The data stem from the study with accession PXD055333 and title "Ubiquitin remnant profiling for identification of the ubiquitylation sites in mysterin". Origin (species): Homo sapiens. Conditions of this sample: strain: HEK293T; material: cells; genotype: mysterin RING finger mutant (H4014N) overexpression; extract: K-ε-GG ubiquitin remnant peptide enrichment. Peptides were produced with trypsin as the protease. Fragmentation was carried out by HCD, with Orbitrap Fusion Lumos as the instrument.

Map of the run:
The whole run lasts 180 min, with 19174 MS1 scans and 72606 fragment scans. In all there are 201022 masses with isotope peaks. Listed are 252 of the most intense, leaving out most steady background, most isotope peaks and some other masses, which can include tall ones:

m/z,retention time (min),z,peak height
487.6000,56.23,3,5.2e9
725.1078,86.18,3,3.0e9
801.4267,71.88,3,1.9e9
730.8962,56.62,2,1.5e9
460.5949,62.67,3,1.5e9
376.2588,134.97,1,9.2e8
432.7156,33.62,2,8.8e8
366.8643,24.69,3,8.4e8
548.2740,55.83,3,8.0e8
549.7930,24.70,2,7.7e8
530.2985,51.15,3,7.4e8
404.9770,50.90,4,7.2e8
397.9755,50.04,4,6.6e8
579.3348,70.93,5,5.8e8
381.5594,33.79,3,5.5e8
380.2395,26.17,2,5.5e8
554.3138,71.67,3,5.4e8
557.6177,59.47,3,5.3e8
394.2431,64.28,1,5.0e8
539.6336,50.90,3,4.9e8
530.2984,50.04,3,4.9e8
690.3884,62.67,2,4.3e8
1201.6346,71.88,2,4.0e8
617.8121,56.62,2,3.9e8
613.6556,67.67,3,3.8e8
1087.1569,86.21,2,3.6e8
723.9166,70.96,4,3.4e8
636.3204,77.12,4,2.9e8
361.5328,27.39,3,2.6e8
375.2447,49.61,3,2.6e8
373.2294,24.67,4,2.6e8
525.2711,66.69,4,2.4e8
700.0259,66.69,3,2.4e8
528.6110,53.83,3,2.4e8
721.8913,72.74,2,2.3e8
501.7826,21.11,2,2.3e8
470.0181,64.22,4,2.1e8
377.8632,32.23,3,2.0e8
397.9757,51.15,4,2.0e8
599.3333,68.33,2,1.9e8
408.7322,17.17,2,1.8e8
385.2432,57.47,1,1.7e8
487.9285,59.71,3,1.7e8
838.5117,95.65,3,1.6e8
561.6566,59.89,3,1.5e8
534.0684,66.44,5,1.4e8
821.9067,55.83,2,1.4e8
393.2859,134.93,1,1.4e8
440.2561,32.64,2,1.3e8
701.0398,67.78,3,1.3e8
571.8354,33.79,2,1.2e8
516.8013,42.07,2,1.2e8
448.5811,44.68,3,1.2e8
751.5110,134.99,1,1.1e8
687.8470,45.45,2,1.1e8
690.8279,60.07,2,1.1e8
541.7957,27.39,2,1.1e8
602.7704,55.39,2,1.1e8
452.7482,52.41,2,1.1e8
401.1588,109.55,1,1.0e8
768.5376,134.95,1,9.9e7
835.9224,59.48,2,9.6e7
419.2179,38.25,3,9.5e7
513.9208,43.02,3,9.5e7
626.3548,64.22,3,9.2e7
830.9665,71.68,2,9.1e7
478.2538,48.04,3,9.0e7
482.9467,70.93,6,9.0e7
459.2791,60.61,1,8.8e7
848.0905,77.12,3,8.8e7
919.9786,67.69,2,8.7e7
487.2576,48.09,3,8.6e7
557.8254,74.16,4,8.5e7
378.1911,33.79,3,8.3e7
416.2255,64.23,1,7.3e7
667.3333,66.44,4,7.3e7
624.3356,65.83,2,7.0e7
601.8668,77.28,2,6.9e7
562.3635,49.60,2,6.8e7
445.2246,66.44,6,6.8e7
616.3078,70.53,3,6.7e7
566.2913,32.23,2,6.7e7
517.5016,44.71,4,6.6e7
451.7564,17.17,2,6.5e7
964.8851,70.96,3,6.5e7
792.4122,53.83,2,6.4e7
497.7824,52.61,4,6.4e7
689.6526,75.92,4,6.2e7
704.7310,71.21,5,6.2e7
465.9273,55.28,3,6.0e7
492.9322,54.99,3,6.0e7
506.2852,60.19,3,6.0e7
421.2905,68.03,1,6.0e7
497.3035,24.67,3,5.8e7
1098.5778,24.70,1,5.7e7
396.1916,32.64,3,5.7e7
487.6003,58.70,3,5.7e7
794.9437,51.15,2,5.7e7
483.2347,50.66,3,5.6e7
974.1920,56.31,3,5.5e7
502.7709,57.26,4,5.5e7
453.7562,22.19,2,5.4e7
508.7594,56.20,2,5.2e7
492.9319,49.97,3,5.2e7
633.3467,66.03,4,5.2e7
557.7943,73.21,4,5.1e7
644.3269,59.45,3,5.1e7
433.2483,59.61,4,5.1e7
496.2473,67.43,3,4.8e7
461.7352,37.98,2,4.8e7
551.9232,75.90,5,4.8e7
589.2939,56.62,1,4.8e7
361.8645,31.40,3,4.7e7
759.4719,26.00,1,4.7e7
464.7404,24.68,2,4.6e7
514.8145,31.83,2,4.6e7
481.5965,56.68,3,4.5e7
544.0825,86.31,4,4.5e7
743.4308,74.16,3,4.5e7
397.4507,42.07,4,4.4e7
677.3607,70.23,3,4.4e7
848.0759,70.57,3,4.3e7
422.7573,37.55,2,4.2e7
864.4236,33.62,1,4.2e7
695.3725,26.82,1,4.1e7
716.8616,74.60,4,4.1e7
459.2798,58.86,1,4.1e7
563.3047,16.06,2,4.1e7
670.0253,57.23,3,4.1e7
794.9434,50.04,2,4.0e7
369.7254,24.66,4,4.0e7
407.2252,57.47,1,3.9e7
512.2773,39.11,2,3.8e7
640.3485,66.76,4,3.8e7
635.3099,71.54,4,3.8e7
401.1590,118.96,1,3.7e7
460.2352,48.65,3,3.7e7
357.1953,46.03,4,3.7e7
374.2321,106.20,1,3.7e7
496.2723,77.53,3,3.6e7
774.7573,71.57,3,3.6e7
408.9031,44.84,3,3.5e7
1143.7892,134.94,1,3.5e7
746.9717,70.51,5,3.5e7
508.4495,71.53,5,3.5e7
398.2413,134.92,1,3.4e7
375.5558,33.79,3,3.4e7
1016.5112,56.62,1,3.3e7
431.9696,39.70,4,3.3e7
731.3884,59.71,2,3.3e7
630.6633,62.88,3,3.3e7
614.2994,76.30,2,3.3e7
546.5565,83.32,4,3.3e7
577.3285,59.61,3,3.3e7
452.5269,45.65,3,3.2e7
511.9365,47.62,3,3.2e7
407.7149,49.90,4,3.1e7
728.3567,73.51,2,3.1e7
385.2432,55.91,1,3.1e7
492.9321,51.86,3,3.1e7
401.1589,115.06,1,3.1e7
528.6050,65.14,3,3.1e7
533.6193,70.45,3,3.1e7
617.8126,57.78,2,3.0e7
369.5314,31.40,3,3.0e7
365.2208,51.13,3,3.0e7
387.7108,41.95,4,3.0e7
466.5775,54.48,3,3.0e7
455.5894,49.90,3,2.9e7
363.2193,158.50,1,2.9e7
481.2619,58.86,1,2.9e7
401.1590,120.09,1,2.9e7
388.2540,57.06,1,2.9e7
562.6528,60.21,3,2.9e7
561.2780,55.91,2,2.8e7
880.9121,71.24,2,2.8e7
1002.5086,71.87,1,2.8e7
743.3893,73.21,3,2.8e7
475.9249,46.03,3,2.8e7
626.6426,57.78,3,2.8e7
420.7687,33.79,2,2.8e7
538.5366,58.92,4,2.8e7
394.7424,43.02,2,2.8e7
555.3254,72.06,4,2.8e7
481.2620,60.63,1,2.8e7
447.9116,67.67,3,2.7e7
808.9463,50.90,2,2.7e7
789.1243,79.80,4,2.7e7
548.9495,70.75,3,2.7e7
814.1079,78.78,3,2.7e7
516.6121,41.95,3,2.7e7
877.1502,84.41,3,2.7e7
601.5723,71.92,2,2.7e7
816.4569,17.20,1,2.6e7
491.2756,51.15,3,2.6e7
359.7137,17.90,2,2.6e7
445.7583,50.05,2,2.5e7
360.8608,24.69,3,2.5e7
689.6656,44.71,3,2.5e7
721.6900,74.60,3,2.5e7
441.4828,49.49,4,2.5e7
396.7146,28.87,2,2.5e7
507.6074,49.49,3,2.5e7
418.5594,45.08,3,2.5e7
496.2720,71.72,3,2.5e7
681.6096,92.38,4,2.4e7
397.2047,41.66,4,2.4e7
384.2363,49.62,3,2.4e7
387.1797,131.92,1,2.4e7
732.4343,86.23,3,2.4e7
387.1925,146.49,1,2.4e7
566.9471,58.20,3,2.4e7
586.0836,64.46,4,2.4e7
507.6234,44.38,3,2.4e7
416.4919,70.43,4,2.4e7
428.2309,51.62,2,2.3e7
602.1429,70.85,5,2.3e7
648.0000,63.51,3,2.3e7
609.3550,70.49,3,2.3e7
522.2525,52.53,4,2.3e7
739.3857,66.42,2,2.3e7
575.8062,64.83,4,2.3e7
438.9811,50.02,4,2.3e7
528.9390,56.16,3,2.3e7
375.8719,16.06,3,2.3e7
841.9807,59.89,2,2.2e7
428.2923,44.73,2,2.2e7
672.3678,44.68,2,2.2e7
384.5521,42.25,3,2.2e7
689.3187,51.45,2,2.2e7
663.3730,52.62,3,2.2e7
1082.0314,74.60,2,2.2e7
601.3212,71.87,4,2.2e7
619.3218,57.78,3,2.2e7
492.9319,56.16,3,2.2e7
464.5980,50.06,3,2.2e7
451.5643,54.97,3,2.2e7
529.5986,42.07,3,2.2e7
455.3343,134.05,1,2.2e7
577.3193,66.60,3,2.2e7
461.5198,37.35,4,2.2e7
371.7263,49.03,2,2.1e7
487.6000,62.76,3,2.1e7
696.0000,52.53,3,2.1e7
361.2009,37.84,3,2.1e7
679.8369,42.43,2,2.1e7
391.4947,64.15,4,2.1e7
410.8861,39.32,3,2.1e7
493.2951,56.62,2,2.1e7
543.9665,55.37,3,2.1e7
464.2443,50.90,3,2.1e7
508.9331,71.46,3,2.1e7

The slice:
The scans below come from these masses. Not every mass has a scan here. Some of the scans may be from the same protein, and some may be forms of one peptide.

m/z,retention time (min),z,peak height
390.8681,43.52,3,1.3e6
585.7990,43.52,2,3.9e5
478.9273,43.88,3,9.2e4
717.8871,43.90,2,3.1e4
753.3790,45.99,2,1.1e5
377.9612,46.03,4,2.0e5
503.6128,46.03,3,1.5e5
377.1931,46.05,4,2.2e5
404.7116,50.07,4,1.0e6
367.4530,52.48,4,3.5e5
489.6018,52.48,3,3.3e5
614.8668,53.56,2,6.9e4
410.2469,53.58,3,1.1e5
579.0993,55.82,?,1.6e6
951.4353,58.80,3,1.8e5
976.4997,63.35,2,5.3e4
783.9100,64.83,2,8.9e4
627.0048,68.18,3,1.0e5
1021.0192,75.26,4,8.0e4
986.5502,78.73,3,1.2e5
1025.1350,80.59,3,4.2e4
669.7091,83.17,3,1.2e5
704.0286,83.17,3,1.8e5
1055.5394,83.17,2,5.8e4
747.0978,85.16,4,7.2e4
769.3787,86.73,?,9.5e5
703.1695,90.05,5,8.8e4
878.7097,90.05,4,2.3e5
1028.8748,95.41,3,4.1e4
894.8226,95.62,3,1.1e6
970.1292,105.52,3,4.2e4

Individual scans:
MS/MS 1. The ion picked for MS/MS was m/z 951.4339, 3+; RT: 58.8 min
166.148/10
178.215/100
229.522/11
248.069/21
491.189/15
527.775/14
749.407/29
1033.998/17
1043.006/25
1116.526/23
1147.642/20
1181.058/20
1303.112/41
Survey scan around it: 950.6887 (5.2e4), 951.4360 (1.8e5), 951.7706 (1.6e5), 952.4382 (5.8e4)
Fragment annotation: none made
Proposed peptide: no confident match

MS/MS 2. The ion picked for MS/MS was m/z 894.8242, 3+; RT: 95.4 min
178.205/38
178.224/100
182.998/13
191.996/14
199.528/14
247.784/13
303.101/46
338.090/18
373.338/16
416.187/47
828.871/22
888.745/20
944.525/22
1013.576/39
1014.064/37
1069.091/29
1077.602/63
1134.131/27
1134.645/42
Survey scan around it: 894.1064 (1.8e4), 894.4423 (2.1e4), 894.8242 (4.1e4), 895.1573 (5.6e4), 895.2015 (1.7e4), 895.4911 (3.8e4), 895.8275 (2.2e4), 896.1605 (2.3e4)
Fragment annotation: 1013.576 [y17++] | 1077.602 [y18++] | 1134.131 [y19++] | 303.101 [b2] | 416.187 [b3] | 1069.091 [y18-NH3++]
Proposed peptide: [Acetyl]-MELIQDTSRPPLEYVKGVPLIK[GG]
Confidence in the match: tentative, 40%
Other possibilities: [Acetyl]-MELIQDTSRPPLEYVK[GG]GVPLIK - speculative, 20%
The peaks do not settle the modification site.
Protein: Sulfotransferase 1A1 (SULT1A1, P50225) (or a close relative), if the peptide is right

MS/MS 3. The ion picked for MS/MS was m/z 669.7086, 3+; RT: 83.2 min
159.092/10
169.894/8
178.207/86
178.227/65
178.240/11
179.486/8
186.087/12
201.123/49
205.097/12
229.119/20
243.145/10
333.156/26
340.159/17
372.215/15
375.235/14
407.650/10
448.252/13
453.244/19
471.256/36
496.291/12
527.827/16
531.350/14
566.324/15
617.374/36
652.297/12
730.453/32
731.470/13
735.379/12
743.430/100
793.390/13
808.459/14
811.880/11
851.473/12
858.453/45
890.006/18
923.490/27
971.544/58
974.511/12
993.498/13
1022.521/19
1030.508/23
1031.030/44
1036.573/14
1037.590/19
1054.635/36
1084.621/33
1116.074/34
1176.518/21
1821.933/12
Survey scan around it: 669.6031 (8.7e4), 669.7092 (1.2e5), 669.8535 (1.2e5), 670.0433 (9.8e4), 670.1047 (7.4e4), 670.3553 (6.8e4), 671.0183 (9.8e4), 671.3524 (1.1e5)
Fragment annotation: 531.350 [y5] | 743.430 [y7] | 372.215 [y7++] | 858.453 [y8] | 971.544 [y9] | 1084.621 [y10] | 890.006 [y15++] | 229.119 [b2] | 471.256 [b3] | 923.490 [b7] | 1036.573 [b8] | 453.244 [b3-H2O] | 793.390 [b6-NH3] | 566.324 [b9-H2O++] | 201.123 [a2] | 340.159 [internal PQN]
Proposed peptide: DIK[GG]PQNLLLDPDTAVLK
Confidence in the match: good, 90%
Protein: Glycogen synthase kinase-3 beta (GSK3B, P49841)

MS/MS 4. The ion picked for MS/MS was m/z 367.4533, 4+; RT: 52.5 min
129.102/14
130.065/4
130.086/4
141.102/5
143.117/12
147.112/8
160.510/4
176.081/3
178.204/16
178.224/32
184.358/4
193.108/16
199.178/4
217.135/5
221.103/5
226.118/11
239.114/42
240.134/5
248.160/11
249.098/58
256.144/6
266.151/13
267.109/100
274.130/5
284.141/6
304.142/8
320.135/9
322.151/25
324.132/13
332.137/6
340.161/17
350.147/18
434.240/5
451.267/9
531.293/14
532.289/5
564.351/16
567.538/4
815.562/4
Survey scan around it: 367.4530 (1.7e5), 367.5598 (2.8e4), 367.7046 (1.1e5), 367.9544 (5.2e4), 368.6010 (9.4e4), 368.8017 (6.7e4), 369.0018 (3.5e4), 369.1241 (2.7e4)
Fragment annotation: 147.112 [y1] | 248.160 [y2] | 434.240 [y3] | 531.293 [y4] | 266.151 [y4++] | 129.102 [y1-H2O] | 130.086 [y1-NH3] | 217.135 [a2]
Proposed peptide: FPQIK[GG]AHPWTK
Confidence in the match: good, 90%
Protein: Glycogen synthase kinase-3 beta (GSK3B, P49841) (or a close relative)

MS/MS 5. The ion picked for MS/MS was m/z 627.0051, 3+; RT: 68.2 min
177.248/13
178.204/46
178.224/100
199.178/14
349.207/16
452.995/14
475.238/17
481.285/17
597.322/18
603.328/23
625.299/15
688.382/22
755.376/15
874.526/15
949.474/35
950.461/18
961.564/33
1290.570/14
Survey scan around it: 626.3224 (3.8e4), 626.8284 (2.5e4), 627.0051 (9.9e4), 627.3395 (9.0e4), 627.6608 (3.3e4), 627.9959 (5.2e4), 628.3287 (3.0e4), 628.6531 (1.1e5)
Fragment annotation: 349.207 [y3] | 874.526 [y7] | 961.564 [y8] | 481.285 [y8++] | 755.376 [b7]
Proposed peptide: APEMVNLYSGK[GG]IITTK
Confidence in the match: good, 90%
Protein: AP2-associated protein kinase 1 (AAK1, Q2M2I8)

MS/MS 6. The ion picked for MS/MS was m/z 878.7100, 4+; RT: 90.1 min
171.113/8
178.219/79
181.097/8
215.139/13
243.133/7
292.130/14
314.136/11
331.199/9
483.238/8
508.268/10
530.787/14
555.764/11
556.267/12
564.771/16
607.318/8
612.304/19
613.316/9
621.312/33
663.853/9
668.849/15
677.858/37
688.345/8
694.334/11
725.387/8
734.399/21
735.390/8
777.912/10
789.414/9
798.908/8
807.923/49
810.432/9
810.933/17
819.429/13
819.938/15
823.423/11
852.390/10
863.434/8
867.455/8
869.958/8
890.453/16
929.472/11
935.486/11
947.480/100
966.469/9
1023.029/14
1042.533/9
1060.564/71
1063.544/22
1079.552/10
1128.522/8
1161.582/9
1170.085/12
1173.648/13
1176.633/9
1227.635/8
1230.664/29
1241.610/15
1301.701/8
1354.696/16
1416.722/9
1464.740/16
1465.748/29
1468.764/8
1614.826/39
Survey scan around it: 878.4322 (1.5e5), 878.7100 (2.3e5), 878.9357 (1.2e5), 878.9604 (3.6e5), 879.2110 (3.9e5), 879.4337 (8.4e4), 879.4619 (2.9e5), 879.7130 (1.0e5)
Fragment annotation: 331.199 [y3] | 789.414 [y6] | 890.453 [y7] | 947.480 [y8] | 1060.564 [y9] | 530.787 [y9++] | 1173.648 [y10] | 1230.664 [y11] | 1301.701 [y12] | 1416.722 [y13] | 1614.826 [y15] | 807.923 [y15++] | 1023.029 [y19++] | 1079.552 [y20++] | 243.133 [b2] | 852.390 [b7] | 483.238 [b8++] | 1128.522 [b9] | 564.771 [b9++] | 1241.610 [b10] | 621.312 [b10++] | 1354.696 [b11] | 677.858 [b11++] | 734.399 [b12++] | 777.912 [b13++] | 1170.085 [b21++] | 929.472 [y8-H2O] | 1042.533 [y9-H2O] | 607.318 [y11-NH3++] | 798.908 [y15-H2O++] | 863.434 [y16-H2O++] | 555.764 [b9-H2O++] | 556.267 [b9-NH3++] | 612.304 [b10-H2O++] | 668.849 [b11-H2O++] | 725.387 [b12-H2O++] | 819.429 [b14-H2O++] | 819.938 [b14-NH3++] | 1161.582 [b21-NH3++] | 215.139 [a2] | 171.113 [internal GI] | 314.136 [internal PTD]
Proposed peptide: EIDKNDHLYILLSTLEPTDAGILGTTK[GG]DSPK
Confidence in the match: firm, 98%
Protein: Melanoma-associated antigen D2 (MAGED2, Q9UNF1)

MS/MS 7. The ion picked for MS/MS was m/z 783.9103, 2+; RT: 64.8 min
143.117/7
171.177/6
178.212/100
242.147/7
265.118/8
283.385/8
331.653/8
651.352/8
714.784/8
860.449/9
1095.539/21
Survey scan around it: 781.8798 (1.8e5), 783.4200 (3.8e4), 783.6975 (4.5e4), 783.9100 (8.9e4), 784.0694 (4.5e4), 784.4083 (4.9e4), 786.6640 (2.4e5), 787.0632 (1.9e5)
Fragment annotation: 651.352 [y4] | 1095.539 [y8] | 143.117 [a2]
Proposed peptide: IGSTIDDTISK[GG]FR
Confidence in the match: tentative, 60%
Protein: Clathrin interactor 1 (CLINT1, Q14677), if the peptide is right

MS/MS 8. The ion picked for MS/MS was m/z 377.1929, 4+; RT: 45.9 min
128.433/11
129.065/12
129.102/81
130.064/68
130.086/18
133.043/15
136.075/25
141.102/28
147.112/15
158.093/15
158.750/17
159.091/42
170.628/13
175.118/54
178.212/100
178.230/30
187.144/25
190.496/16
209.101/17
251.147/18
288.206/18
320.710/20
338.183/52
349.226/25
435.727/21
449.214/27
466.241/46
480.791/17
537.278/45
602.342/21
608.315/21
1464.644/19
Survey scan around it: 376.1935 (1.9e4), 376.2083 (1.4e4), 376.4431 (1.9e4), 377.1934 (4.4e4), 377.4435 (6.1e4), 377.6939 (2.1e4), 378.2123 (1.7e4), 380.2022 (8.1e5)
Fragment annotation: 175.118 [y1] | 338.183 [y2] | 466.241 [y3] | 537.278 [y4] | 608.315 [y5] | 158.093 [y1-NH3] | 449.214 [y3-NH3] | 136.075 [imm Y] | 159.091 [imm W]
Proposed peptide: KDPK[GG]EWAAQYR
Confidence in the match: good, 90%
Other possibilities: K[GG]DPKEWAAQYR - speculative, 5%
The peaks do not settle the modification site.
Protein: Melanoma-associated antigen D2 (MAGED2, Q9UNF1)

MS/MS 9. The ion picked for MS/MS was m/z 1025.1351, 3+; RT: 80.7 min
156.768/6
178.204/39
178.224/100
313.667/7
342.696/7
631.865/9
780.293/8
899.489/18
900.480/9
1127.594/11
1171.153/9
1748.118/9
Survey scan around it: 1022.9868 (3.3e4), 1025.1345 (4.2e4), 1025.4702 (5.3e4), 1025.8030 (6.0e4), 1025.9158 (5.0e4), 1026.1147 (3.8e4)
Fragment annotation: 899.489 [y7] | 1127.594 [y9]
Proposed peptide: M[Oxidation]GIGLGSENAAGPC[Carbamidomethyl]NWDEADIGPWAK[GG]AR
Confidence in the match: tentative, 60%
Protein: Melanoma-associated antigen D2 (MAGED2, Q9UNF1), if the peptide is right

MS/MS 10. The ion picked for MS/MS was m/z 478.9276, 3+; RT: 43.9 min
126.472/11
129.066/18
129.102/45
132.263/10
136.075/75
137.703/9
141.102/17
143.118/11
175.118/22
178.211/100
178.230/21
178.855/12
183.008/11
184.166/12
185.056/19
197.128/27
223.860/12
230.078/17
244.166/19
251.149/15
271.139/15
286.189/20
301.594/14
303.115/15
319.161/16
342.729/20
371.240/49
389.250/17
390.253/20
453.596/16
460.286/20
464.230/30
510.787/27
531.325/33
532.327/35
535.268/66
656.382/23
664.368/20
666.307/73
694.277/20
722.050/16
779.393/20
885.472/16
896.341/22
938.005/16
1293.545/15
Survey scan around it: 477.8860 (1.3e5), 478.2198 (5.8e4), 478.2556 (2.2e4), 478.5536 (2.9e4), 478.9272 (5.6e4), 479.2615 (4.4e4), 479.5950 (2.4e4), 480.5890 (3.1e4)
Fragment annotation: 175.118 [y1] | 464.230 [y4] | 535.268 [y5] | 666.307 [y6] | 779.393 [y7] | 656.382 [b5]
Proposed peptide: RVSK[GG]ALMASMAR
Confidence in the match: good, 90%
Protein: Melanoma-associated antigen D2 (MAGED2, Q9UNF1)

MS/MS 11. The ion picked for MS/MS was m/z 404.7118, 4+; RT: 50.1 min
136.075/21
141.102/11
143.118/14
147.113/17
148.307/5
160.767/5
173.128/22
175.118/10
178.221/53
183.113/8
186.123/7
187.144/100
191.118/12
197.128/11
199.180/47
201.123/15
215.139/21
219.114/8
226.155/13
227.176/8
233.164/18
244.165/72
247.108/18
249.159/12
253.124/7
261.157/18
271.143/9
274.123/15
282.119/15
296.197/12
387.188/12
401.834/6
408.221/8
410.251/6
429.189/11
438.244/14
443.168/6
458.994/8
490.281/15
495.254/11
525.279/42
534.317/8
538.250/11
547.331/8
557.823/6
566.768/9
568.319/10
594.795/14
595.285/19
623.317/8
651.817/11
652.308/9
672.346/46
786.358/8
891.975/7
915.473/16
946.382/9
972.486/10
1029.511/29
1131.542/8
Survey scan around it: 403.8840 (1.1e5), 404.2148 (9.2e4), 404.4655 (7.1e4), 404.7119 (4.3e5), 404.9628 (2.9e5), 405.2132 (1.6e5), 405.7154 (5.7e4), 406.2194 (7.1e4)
Fragment annotation: 147.113 [y1] | 244.165 [y2] | 191.118 [y3++] | 438.244 [y4] | 525.279 [y5] | 672.346 [y6] | 1029.511 [y8] | 651.817 [y10++] | 201.123 [b2] | 226.155 [y2-H2O] | 183.113 [b2-H2O] | 296.197 [b3-H2O] | 173.128 [a2] | 282.119 [internal SGH] | 429.189 [internal FSGH]
Proposed peptide: VTILC[Carbamidomethyl]DK[GG]FSGHPK
Confidence in the match: firm, 99%
Protein: Polyadenylate-binding protein 2 (PABPN1, Q86U42) (or a close relative)

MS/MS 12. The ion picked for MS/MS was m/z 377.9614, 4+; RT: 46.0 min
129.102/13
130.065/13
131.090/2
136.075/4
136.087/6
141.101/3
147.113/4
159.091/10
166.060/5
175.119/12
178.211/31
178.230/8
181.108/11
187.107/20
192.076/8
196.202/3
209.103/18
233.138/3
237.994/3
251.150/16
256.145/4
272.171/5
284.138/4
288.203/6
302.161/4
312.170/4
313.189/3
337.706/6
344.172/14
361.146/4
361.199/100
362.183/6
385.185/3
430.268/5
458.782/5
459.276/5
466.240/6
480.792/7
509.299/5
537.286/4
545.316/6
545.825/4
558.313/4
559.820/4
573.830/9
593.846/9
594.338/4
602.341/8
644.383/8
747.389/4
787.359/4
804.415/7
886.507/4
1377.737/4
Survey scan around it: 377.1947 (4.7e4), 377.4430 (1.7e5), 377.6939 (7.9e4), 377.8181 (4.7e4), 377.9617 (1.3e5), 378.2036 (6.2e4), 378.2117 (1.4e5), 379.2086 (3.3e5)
Fragment annotation: 175.119 [y1] | 272.171 [y2] | 337.706 [y5++] | 458.782 [y6++] | 509.299 [y7++] | 602.341 [y8++] | 209.103 [b2] | 312.170 [b7+++] | 558.313 [y4-NH3] | 181.108 [a2] | 159.091 [imm W]
Proposed peptide: AHPWTK[GG]VFRPR
Confidence in the match: firm, 99%
Protein: Glycogen synthase kinase-3 beta (GSK3B, P49841)

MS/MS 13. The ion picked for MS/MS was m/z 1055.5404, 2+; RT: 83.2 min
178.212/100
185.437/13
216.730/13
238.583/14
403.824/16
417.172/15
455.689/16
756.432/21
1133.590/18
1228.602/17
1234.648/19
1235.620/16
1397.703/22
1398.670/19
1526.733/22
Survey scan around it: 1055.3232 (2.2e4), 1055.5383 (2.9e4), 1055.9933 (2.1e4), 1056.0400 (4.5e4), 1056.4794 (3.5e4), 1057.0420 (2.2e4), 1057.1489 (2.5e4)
Fragment annotation: 756.432 [y6] | 1133.590 [y9] | 1234.648 [y10] | 1397.703 [y11] | 1526.733 [y12]
Proposed peptide: DIIK[GG]EYTDVYPEIIER
Confidence in the match: good, 90%
Protein: Melanoma-associated antigen D2 (MAGED2, Q9UNF1)

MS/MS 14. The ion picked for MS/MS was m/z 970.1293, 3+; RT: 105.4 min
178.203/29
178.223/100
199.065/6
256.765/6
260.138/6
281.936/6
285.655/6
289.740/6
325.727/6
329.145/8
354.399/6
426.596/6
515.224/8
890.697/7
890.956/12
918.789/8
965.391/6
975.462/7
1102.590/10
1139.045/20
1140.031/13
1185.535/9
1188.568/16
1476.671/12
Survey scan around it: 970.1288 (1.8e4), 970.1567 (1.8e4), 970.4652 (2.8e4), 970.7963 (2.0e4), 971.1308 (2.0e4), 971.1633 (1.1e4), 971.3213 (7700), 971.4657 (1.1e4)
Fragment annotation: 1185.535 [y9] | 1476.671 [y11] | 1139.045 [y18++] | 1188.568 [b11] | 329.145 [b4-H2O] | 515.224 [b5-H2O]
Proposed peptide: SGTTWVSQILDMIYQGGDLEK[GG]C[Carbamidomethyl]HR
Confidence in the match: tentative, 60%
Protein: Sulfotransferase 1A1 (SULT1A1, P50225) (or a close relative), if the peptide is right

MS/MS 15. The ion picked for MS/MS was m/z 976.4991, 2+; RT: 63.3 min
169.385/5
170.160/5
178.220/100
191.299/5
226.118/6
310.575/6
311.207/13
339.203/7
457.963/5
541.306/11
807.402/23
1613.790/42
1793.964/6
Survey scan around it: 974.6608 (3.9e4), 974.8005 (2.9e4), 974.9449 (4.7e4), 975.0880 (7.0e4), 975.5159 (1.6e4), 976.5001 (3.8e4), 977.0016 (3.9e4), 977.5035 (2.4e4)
Fragment annotation: 541.306 [y5] | 1613.790 [y14] | 807.402 [y14++] | 226.118 [b3] | 339.203 [b4] | 311.207 [a4]
Proposed peptide: APGIPSGMETLK[GG]DTPAPR
Confidence in the match: tentative, 60%
Protein: Sulfotransferase 1A1 (SULT1A1, P50225), if the peptide is right

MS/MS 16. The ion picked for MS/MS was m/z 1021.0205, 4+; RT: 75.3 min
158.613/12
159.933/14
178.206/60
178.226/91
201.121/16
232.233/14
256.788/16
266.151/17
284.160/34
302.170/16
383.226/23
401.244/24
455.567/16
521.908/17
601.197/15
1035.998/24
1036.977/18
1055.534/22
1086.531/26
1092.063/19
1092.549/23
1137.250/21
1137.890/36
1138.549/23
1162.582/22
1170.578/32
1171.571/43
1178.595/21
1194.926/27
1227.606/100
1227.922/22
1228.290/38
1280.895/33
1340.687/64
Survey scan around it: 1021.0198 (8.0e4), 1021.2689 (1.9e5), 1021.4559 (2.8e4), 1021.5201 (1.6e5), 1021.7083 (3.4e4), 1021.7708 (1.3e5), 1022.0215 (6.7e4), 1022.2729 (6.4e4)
Fragment annotation: 1055.534 [y10] | 1170.578 [y11] | 1227.606 [y12] | 1340.687 [y13] | 1137.250 [y31+++] | 201.121 [b2] | 302.170 [b3] | 401.244 [b4] | 1092.549 [b21++] | 284.160 [b3-H2O] | 383.226 [b4-H2O] | 1171.571 [y11 13C]
Proposed peptide: VTTVVATPGQGPDRPQEVSYTDTK[GG]VIGN[Deamidated]GSFGVVYQAK
Confidence in the match: tentative, 60%
Protein: Glycogen synthase kinase-3 beta (GSK3B, P49841), if the peptide is right

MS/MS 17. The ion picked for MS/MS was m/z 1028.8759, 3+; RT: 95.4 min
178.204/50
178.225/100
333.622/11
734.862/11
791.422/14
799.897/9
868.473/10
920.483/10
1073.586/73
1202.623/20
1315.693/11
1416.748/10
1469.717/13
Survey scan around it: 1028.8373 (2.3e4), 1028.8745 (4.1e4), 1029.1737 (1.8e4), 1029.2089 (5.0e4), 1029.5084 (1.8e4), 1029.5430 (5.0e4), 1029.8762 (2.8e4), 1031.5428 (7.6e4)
Fragment annotation: 1073.586 [y11] | 1202.623 [y12] | 1315.693 [y13] | 1416.748 [y14] | 734.862 [b11++] | 791.422 [b12++]
Proposed peptide: EIDK[GG]NDHLYILLSTLEPTDAGILGTTK
Confidence in the match: tentative, 60%
Protein: Melanoma-associated antigen D2 (MAGED2, Q9UNF1), if the peptide is right

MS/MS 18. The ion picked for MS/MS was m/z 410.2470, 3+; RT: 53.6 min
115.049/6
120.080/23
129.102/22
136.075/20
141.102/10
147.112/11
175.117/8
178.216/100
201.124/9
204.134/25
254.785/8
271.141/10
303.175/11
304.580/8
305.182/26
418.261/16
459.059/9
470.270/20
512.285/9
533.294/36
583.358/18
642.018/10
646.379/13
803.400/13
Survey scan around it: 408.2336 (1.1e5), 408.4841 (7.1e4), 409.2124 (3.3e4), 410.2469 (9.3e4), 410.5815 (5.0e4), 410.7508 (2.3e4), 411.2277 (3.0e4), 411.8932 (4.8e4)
Fragment annotation: 147.112 [y1] | 204.134 [y2] | 305.182 [y3] | 418.261 [y4] | 533.294 [y5] | 646.379 [y6] | 470.270 [b3] | 583.358 [b4] | 129.102 [y1-H2O] | 201.124 [y4-NH3++]
Proposed peptide: VK[GG]QLIDITGK
Confidence in the match: firm, 99%
Protein: Ubiquitin-associated protein 2-like (UBAP2L, Q14157)

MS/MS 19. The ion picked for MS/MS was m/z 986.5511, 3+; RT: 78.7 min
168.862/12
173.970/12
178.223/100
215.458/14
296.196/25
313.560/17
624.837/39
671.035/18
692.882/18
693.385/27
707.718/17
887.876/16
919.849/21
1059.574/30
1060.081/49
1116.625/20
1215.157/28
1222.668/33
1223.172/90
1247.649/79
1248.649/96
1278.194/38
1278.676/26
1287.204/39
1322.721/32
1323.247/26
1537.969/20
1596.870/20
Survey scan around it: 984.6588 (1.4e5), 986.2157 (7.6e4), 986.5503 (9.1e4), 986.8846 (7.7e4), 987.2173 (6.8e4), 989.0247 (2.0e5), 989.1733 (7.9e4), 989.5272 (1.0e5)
Fragment annotation: none made
Proposed peptide: unknown

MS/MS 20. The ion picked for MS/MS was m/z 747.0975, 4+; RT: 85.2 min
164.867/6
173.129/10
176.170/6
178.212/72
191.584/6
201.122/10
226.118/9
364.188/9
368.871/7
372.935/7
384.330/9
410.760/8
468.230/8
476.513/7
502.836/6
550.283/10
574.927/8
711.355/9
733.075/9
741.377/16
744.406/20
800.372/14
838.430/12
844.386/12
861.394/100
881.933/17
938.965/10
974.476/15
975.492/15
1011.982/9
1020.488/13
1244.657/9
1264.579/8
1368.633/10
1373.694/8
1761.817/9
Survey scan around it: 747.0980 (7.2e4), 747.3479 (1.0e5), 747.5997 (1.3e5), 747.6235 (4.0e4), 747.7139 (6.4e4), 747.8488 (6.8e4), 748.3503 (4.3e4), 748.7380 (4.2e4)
Fragment annotation: 550.283 [y4] | 974.476 [y8] | 861.394 [y14++] | 1011.982 [y17++] | 800.372 [b6] | 1264.579 [b10]
Proposed peptide: K[GG]NPMTNYTTVPQEFMDHSISPFMR
Confidence in the match: tentative, 60%
Protein: Sulfotransferase 1A1 (SULT1A1, P50225), if the peptide is right

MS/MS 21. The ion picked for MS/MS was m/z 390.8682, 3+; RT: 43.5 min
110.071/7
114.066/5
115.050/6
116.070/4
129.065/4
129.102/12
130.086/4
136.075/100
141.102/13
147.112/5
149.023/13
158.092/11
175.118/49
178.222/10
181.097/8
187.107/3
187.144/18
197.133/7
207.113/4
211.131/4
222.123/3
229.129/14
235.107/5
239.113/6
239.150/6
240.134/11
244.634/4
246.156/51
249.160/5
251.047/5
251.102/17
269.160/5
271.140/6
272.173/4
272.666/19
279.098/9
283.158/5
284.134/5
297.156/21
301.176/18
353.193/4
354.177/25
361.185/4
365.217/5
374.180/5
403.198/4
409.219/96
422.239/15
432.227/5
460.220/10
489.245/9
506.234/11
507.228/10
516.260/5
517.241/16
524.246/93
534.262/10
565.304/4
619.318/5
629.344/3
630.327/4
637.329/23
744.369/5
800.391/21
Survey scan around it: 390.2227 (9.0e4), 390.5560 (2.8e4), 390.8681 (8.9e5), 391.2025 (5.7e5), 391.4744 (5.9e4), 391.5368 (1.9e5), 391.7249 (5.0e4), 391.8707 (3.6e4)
Fragment annotation: 175.118 [y1] | 246.156 [y2] | 409.219 [y3] | 524.246 [y4] | 637.329 [y5] | 800.391 [y6] | 534.262 [b3] | 158.092 [y1-NH3] | 229.129 [y2-NH3] | 506.234 [y4-H2O] | 619.318 [y5-H2O] | 353.193 [b2-H2O] | 354.177 [b2-NH3] | 516.260 [b3-H2O] | 517.241 [b3-NH3] | 629.344 [b4-H2O] | 630.327 [b4-NH3] | 744.369 [b5-H2O] | 207.113 [internal YA-CO] | 235.107 [internal YA] | 251.102 [internal DY-CO] | 279.098 [internal DY] | 136.075 [imm Y]
Proposed peptide: QK[GG]YLDYAR
Confidence in the match: firm, 99%
Protein: Melanoma-associated antigen D2 (MAGED2, Q9UNF1)

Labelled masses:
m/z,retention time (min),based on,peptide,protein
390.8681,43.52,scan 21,QK[GG]YLDYAR,MAGED2
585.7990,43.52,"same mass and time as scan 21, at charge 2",QK[GG]YLDYAR,MAGED2
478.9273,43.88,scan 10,RVSK[GG]ALMASMAR,MAGED2
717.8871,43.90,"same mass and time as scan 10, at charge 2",RVSK[GG]ALMASMAR,MAGED2
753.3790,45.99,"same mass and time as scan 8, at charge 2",KDPK[GG]EWAAQYR (site uncertain),MAGED2
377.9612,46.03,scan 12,AHPWTK[GG]VFRPR,GSK3B
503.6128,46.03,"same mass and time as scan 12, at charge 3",AHPWTK[GG]VFRPR,GSK3B
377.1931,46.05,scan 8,KDPK[GG]EWAAQYR (site uncertain),MAGED2
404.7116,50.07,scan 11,VTILC[Carbamidomethyl]DK[GG]FSGHPK,PABPN1 (or a close relative)
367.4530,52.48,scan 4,FPQIK[GG]AHPWTK,GSK3B (or a close relative)
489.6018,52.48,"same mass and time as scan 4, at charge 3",FPQIK[GG]AHPWTK,GSK3B (or a close relative)
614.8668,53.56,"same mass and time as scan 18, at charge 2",VK[GG]QLIDITGK,UBAP2L
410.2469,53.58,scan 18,VK[GG]QLIDITGK,UBAP2L
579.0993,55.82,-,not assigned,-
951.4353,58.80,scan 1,not assigned,-
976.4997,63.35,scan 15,APGIPSGMETLK[GG]DTPAPR (uncertain),"SULT1A1, if the peptide is right"
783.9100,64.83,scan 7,IGSTIDDTISK[GG]FR (uncertain),"CLINT1, if the peptide is right"
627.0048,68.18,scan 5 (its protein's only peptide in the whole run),APEMVNLYSGK[GG]IITTK,AAK1 (rests on one peptide)
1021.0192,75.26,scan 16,VTTVVATPGQGPDRPQEVSYTDTK[GG]VIGN[Deamidated]GSFGVVYQAK (uncertain),"GSK3B, if the peptide is right"
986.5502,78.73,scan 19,not assigned,-
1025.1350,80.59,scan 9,M[Oxidation]GIGLGSENAAGPC[Carbamidomethyl]NWDEADIGPWAK[GG]AR (uncertain),"MAGED2, if the peptide is right"
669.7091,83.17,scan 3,DIK[GG]PQNLLLDPDTAVLK,GSK3B
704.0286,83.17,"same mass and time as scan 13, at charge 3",DIIK[GG]EYTDVYPEIIER,MAGED2
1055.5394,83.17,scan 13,DIIK[GG]EYTDVYPEIIER,MAGED2
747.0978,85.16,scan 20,K[GG]NPMTNYTTVPQEFMDHSISPFMR (uncertain),"SULT1A1, if the peptide is right"
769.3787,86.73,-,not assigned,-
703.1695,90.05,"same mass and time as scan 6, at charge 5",EIDKNDHLYILLSTLEPTDAGILGTTK[GG]DSPK,MAGED2
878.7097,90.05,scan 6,EIDKNDHLYILLSTLEPTDAGILGTTK[GG]DSPK,MAGED2
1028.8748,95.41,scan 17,EIDK[GG]NDHLYILLSTLEPTDAGILGTTK (uncertain),"MAGED2, if the peptide is right"
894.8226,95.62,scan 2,[Acetyl]-MELIQDTSRPPLEYVKGVPLIK[GG] (only a guess),"SULT1A1 (or a close relative), if the peptide is right"
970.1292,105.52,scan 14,SGTTWVSQILDMIYQGGDLEK[GG]C[Carbamidomethyl]HR (uncertain),"SULT1A1 (or a close relative), if the peptide is right"

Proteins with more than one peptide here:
- Scans 3, 4 and 12: 3 peptides of Glycogen synthase kinase-3 beta (GSK3B, P49841). These scans cover residues 181-197 and 293-308 of its 420 residues. 1 of the peptides could also come from a close relative. Scan 16 may belong here too.
- Scans 6, 8, 10, 13 and 21: 5 peptides of Melanoma-associated antigen D2 (MAGED2, Q9UNF1). These scans cover residues 204-215, 308-323, 338-368, 423-430 and 466-476 of its 606 residues. Scans 9 and 17 may belong here too.